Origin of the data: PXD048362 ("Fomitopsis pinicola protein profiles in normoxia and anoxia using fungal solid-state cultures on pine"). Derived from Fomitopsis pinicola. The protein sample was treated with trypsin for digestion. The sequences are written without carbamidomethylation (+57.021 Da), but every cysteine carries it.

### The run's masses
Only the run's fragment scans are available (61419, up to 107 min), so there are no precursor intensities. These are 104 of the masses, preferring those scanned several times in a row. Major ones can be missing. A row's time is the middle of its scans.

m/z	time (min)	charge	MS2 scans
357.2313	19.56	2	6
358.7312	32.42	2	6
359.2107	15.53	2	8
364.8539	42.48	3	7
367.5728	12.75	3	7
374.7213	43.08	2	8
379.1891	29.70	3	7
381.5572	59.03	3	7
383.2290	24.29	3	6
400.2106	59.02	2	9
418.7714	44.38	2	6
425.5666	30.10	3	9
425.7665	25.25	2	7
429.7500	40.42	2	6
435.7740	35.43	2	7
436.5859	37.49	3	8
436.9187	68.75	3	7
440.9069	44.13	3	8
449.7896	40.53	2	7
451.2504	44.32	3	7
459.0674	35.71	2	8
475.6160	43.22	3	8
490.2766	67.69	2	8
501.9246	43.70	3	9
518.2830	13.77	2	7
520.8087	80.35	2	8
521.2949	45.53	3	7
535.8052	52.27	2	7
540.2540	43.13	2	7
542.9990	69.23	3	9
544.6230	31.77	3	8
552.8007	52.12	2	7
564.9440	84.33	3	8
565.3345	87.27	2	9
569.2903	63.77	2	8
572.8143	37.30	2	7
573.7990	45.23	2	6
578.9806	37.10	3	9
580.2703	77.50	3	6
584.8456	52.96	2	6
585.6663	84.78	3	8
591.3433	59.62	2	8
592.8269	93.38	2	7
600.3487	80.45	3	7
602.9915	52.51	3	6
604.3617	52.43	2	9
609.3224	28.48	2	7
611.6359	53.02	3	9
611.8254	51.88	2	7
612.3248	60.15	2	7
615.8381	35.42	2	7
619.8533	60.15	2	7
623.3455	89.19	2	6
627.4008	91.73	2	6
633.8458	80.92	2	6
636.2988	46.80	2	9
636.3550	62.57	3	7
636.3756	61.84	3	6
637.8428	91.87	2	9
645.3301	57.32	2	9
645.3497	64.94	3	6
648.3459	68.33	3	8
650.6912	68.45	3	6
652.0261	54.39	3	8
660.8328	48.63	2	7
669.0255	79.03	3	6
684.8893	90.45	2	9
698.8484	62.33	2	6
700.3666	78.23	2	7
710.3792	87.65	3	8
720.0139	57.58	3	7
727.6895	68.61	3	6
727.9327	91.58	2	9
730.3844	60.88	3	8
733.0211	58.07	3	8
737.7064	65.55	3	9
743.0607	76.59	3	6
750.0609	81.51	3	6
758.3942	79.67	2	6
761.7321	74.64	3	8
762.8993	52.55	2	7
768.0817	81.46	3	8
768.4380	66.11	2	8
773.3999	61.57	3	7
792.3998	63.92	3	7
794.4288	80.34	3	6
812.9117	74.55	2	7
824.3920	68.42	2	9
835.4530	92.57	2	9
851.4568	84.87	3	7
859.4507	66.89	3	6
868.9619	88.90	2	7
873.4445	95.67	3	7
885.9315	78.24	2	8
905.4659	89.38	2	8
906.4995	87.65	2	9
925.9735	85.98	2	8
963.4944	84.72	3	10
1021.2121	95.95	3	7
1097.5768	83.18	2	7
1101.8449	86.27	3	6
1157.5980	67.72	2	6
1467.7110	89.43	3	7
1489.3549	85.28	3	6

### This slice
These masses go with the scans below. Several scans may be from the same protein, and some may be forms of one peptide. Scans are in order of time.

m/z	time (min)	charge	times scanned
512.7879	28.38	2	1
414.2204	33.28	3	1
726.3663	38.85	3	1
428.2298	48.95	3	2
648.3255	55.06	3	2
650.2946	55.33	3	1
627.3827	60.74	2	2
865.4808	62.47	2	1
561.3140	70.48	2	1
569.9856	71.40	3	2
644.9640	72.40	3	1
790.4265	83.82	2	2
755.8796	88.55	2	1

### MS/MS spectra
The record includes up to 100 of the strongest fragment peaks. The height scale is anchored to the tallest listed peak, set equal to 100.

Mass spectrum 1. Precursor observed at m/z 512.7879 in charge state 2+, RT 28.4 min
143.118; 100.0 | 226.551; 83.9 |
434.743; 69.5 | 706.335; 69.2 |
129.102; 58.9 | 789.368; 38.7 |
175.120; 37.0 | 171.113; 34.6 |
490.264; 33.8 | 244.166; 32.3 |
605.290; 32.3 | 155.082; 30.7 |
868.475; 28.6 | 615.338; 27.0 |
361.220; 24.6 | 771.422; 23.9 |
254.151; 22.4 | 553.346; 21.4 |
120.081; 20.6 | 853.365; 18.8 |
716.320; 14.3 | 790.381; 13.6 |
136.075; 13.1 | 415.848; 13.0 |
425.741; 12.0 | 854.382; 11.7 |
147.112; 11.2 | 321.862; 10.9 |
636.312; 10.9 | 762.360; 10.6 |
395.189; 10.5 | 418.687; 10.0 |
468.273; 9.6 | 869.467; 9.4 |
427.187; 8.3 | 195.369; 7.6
Peptide candidates:
1. GVPGVFHGVR - 99%
From: Tryptophan synthase (FOMPIDRAFT_1022172, S8G197, Fomitopsis schrenkii)
Explained peaks: 175.120 -> y1, 468.273 -> y4, 615.338 -> y5, 771.422 -> y7, 868.475 -> y8, 434.743 -> y8²⁺, 254.151 -> b3, 129.102 -> a2, 120.081 -> immonium F
Probable co-eluting peptide: GLM[Oxidation]TDESVR, charge 2, m/z 512.24; its peaks: 171.113 -> b2, 361.220 -> y3, 490.264 -> y4, 605.290 -> y5, 706.335 -> y6

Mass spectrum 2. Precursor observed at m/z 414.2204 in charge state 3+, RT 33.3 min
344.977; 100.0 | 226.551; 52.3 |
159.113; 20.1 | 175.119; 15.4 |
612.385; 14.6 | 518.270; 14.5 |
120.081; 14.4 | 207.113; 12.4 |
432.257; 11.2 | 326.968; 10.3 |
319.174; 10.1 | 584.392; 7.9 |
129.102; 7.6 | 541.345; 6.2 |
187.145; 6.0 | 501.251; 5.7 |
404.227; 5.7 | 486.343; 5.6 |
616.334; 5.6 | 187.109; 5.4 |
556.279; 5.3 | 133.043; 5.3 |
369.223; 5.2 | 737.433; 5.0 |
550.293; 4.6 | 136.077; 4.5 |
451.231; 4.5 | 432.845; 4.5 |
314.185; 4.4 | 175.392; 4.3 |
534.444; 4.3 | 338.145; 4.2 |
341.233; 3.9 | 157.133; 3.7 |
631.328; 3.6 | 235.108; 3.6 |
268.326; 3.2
Peptide candidates:
1. EAHIVVCLSGR - 90%
From: Tryptophan synthase (FOMPIDRAFT_1022172, S8G197, Fomitopsis schrenkii)
Explained peaks: 175.119 -> y1, 319.174 -> y3, 432.257 -> y4, 338.145 -> b3, 451.231 -> b4, 550.293 -> b5, 133.043 -> immonium C(cam)
Probable co-eluting peptide: RLALSALNSAAR, charge 3, m/z 414.91; its peaks: 404.227 -> y4, 518.270 -> y5, 541.345 -> b5, 612.385 -> b6

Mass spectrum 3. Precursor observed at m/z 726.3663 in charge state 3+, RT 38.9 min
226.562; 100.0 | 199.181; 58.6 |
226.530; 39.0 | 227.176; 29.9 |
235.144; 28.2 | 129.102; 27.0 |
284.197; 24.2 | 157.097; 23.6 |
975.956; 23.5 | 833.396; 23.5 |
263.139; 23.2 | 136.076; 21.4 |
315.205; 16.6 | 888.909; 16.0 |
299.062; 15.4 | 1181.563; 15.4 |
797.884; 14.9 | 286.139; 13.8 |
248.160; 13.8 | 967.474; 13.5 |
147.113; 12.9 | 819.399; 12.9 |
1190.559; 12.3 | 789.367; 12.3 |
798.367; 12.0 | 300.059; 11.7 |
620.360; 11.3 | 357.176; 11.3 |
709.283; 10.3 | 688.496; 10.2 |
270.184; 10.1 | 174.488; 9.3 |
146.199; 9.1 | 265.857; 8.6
Peptide candidates:
1. LIGVEAGGEGLDGDHHSATLTK - 90%
From: Tryptophan synthase (FOMPIDRAFT_1022172, S8G197, Fomitopsis schrenkii)
Explained peaks: 147.113 -> y1, 248.160 -> y2, 620.360 -> y6, 1181.563 -> y11, 797.884 -> y16²⁺, 833.396 -> y17²⁺, 975.956 -> y20²⁺, 227.176 -> b2, 284.197 -> b3, 129.102 -> y1-H2O, 789.367 -> y16-NH3²⁺, 888.909 -> y18-H2O²⁺, 199.181 -> a2, 286.139 -> GVE internal, 357.176 -> GVEA internal

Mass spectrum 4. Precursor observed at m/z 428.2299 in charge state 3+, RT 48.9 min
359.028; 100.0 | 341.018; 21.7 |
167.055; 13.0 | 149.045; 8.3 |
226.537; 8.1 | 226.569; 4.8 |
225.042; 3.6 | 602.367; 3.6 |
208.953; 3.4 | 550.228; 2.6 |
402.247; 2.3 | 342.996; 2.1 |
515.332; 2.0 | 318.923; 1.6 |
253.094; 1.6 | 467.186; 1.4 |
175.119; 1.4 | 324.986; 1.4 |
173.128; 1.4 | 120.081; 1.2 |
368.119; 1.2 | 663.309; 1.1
Peptide candidates:
1. HDDVTISLLNR - 90%
From: FMN hydroxy acid dehydrogenase domain-containing protein (FOMPIDRAFT_1023862, S8E6K3, Fomitopsis schrenkii)
Explained peaks: 175.119 -> y1, 402.247 -> y3, 515.332 -> y4, 602.367 -> y5, 253.094 -> b2, 368.119 -> b3, 467.186 -> b4, 550.228 -> b5-H2O, 663.309 -> b6-H2O

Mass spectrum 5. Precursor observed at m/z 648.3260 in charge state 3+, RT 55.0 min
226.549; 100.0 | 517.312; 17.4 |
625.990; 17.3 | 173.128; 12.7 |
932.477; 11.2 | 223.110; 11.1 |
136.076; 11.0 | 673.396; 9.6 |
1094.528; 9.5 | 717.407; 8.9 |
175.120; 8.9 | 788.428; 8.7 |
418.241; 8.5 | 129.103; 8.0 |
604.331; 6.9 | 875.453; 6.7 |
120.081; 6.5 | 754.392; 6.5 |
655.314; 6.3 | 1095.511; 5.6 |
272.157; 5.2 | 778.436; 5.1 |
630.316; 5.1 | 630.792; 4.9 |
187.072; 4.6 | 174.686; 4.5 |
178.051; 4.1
Peptide candidates:
1. QHFELVADAGSDGVVVGSR - 99%
From: Tryptophan synthase (FOMPIDRAFT_1022172, S8G197, Fomitopsis schrenkii)
Explained peaks: 175.120 -> y1, 418.241 -> y4, 517.312 -> y5, 673.396 -> y7, 788.428 -> y8, 875.453 -> y9, 932.477 -> y10, 655.314 -> b5, 754.392 -> b6, 120.081 -> immonium F

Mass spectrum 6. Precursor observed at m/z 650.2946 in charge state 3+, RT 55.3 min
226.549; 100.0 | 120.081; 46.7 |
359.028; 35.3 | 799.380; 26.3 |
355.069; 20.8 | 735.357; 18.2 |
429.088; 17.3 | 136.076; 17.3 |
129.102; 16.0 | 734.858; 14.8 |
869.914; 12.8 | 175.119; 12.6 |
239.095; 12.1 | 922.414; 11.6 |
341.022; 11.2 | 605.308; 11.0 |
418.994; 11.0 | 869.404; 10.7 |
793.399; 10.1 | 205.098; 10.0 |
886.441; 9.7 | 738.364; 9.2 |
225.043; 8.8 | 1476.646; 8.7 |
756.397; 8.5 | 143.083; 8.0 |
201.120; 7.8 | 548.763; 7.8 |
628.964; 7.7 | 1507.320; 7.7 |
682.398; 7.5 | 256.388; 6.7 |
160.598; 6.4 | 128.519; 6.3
Peptide candidates:
1. FGM[Oxidation]ECVIYMGAEDVRR - 90%
From: Tryptophan synthase (FOMPIDRAFT_1022172, S8G197, Fomitopsis schrenkii)
Explained peaks: 175.119 -> y1, 548.763 -> y9²⁺, 605.308 -> y10²⁺, 734.858 -> y12²⁺, 799.380 -> y13²⁺, 205.098 -> b2, 628.964 -> precursor-CH4SO³⁺, 120.081 -> immonium F, 136.076 -> immonium Y, 735.357 -> y12²⁺+i

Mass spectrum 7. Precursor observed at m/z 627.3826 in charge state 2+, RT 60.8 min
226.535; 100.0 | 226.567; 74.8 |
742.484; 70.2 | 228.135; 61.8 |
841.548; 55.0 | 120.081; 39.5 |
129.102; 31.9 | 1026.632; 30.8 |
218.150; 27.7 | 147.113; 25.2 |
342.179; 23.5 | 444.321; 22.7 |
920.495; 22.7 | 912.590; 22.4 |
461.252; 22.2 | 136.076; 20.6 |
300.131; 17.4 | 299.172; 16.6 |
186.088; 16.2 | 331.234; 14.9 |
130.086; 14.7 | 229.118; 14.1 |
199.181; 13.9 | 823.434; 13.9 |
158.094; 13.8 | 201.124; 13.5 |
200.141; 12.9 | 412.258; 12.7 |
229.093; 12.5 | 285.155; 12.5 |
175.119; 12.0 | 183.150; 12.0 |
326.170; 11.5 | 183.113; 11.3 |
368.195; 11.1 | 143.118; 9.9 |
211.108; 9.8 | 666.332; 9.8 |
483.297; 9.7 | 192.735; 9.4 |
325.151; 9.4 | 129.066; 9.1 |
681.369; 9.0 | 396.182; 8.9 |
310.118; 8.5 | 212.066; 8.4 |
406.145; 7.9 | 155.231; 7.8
Peptide candidates:
1. INNAVGQILLAK - 99%
From: Tryptophan synthase (FOMPIDRAFT_1022172, S8G197, Fomitopsis schrenkii)
Explained peaks: 147.113 -> y1, 218.150 -> y2, 331.234 -> y3, 444.321 -> y4, 742.484 -> y7, 841.548 -> y8, 912.590 -> y9, 1026.632 -> y10, 228.135 -> b2, 342.179 -> b3, 129.102 -> y1-H2O, 130.086 -> y1-NH3, 201.124 -> y2-NH3, 211.108 -> b2-NH3, 325.151 -> b3-NH3, 200.141 -> a2, 158.094 -> NA-CO internal, 186.088 -> NA internal, 229.093 -> NN internal, 285.155 -> NAV internal, 299.172 -> GQI internal, 300.131 -> NNA internal, 412.258 -> GQIL internal

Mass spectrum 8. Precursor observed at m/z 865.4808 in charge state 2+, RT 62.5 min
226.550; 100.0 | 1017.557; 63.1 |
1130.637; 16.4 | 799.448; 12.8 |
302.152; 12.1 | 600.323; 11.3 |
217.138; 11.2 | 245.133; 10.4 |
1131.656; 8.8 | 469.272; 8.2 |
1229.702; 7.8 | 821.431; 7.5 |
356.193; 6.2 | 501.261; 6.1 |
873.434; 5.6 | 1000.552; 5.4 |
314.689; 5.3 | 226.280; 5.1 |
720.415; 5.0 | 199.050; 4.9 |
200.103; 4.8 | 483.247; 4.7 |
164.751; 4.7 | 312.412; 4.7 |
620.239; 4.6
Peptide candidates:
1. MLGAQVIPVTSGSQTLK - 90%
From: Tryptophan synthase (FOMPIDRAFT_1022172, S8G197, Fomitopsis schrenkii)
Explained peaks: 821.431 -> y8, 1017.557 -> y10, 1130.637 -> y11, 1229.702 -> y12, 245.133 -> b2, 302.152 -> b3, 600.323 -> b6, 217.138 -> a2, 200.103 -> AQ internal, 356.193 -> GAQV internal

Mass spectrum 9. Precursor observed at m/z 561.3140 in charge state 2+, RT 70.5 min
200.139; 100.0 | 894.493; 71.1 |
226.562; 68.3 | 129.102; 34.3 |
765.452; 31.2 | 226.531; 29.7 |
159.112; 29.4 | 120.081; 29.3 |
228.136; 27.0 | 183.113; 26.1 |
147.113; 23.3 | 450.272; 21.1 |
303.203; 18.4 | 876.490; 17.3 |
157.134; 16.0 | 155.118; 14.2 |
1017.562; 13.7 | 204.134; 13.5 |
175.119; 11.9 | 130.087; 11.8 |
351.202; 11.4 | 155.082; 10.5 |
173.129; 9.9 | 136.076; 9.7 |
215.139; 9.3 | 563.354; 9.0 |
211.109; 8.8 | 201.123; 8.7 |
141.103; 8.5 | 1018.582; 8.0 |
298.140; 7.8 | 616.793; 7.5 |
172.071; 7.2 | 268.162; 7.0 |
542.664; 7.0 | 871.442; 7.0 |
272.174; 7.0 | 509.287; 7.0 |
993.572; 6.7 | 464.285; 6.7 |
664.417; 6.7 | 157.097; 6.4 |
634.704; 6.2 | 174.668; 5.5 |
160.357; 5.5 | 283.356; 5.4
Peptide candidates:
1. NLETTLFGVK - 99%
From: FMN hydroxy acid dehydrogenase domain-containing protein (FOMPIDRAFT_1023862, S8E6K3, Fomitopsis schrenkii)
Explained peaks: 147.113 -> y1, 303.203 -> y3, 450.272 -> y4, 563.354 -> y5, 765.452 -> y7, 894.493 -> y8, 228.136 -> b2, 129.102 -> y1-H2O, 130.087 -> y1-NH3, 876.490 -> y8-H2O, 211.109 -> b2-NH3, 200.139 -> a2, 157.097 -> GV internal, 215.139 -> TL internal, 120.081 -> immonium F

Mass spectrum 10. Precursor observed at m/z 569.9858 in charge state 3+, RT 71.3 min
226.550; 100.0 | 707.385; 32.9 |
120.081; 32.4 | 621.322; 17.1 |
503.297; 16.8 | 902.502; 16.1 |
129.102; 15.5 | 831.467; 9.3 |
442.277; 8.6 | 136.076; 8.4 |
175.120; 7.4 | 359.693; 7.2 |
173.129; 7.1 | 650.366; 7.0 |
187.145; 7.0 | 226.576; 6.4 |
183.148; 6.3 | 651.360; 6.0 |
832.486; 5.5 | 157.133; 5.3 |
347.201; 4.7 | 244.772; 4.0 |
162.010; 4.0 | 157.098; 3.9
Peptide candidates:
1. KYTDIPLAVGFGVATR - 99%
From: Tryptophan synthase (FOMPIDRAFT_1022172, S8G197, Fomitopsis schrenkii)
Explained peaks: 175.120 -> y1, 347.201 -> y3, 503.297 -> y5, 650.366 -> y6, 707.385 -> y7, 621.322 -> b5, 359.693 -> b6²⁺, 831.467 -> b7, 902.502 -> b8, 129.102 -> VG-CO internal, 157.098 -> VG internal, 120.081 -> immonium F, 136.076 -> immonium Y

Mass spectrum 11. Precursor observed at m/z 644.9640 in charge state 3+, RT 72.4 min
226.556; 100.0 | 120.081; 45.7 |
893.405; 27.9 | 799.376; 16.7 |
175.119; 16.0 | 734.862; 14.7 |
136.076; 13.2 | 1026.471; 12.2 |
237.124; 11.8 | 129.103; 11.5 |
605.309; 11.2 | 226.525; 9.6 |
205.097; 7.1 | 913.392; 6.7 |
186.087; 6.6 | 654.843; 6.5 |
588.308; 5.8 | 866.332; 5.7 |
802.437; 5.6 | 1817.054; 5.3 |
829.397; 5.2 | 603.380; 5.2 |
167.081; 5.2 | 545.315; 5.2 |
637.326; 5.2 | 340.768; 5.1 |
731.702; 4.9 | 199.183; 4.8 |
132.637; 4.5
Against scan 6, this peptide measures about 15.99 Da lighter. The peaks in common include that scan's b2, y1, y10²⁺, y12²⁺ and y13²⁺.
Peptide candidates:
1. FGMECVIYMGAEDVRR - 99%
From: Tryptophan synthase (FOMPIDRAFT_1022172, S8G197, Fomitopsis schrenkii)
Explained peaks: 175.119 -> y1, 545.315 -> y4, 605.309 -> y10²⁺, 654.843 -> y11²⁺, 734.862 -> y12²⁺, 799.376 -> y13²⁺, 893.405 -> y15²⁺, 205.097 -> b2, 120.081 -> immonium F, 136.076 -> immonium Y

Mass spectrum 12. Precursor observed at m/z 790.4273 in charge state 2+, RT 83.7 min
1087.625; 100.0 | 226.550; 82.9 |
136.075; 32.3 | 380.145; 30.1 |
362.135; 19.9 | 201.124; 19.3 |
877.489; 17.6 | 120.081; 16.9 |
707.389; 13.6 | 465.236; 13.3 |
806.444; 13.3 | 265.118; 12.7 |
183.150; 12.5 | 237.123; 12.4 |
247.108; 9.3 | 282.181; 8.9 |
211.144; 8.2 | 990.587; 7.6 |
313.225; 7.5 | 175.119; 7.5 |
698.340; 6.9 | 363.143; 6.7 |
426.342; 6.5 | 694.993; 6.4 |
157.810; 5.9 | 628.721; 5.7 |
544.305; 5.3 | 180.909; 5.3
Peptide candidates:
1. YTDIPLAVGFGVATR - 99%
From: Tryptophan synthase (FOMPIDRAFT_1022172, S8G197, Fomitopsis schrenkii)
Explained peaks: 175.119 -> y1, 707.389 -> y7, 806.444 -> y8, 877.489 -> y9, 990.587 -> y10, 1087.625 -> y11, 265.118 -> b2, 380.145 -> b3, 247.108 -> b2-H2O, 362.135 -> b3-H2O, 237.123 -> a2, 183.150 -> IP-CO internal, 211.144 -> IP internal, 282.181 -> PLA internal, 120.081 -> immonium F, 136.075 -> immonium Y

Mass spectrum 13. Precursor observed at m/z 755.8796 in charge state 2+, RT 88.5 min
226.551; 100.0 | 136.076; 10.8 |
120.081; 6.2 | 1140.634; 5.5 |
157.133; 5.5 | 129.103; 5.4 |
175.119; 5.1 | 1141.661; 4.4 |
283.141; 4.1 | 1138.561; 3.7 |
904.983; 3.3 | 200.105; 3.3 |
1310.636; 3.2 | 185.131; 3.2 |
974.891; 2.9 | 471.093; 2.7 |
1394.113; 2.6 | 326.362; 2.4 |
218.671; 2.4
Peptide candidates: none found

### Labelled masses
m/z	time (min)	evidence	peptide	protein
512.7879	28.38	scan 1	GVPGVFHGVR	Tryptophan synthase (S8G197)
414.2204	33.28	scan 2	EAHIVVCLSGR	Tryptophan synthase (S8G197)
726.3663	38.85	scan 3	LIGVEAGGEGLDGDHHSATLTK	Tryptophan synthase (S8G197)
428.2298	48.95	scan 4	HDDVTISLLNR	FMN hydroxy acid dehydrogenase domain-containing protein (S8E6K3)
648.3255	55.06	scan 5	QHFELVADAGSDGVVVGSR	Tryptophan synthase (S8G197)
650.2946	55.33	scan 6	FGM[Oxidation]ECVIYMGAEDVRR	Tryptophan synthase (S8G197)
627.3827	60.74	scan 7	INNAVGQILLAK	Tryptophan synthase (S8G197)
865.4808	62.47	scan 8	MLGAQVIPVTSGSQTLK	Tryptophan synthase (S8G197)
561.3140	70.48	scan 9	NLETTLFGVK	FMN hydroxy acid dehydrogenase domain-containing protein (S8E6K3)
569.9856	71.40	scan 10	KYTDIPLAVGFGVATR	Tryptophan synthase (S8G197)
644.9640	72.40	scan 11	FGMECVIYMGAEDVRR	Tryptophan synthase (S8G197)
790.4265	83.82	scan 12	YTDIPLAVGFGVATR	Tryptophan synthase (S8G197)
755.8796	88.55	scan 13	unknown	-

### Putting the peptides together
- Scans 1, 2, 3, 5, 6, 7, 8, 10, 11 and 12: 9 peptides of Tryptophan synthase (FOMPIDRAFT_1022172, S8G197, Fomitopsis schrenkii). These scans cover residues 147-181, 325-336, 363-378, 388-404, 489-520 and 605-615 of its 641 residues.
- Scans 4 and 9: 2 peptides of FMN hydroxy acid dehydrogenase domain-containing protein (FOMPIDRAFT_1023862, S8E6K3, Fomitopsis schrenkii). These scans cover residues 94-103 and 170-180 of its 438 residues.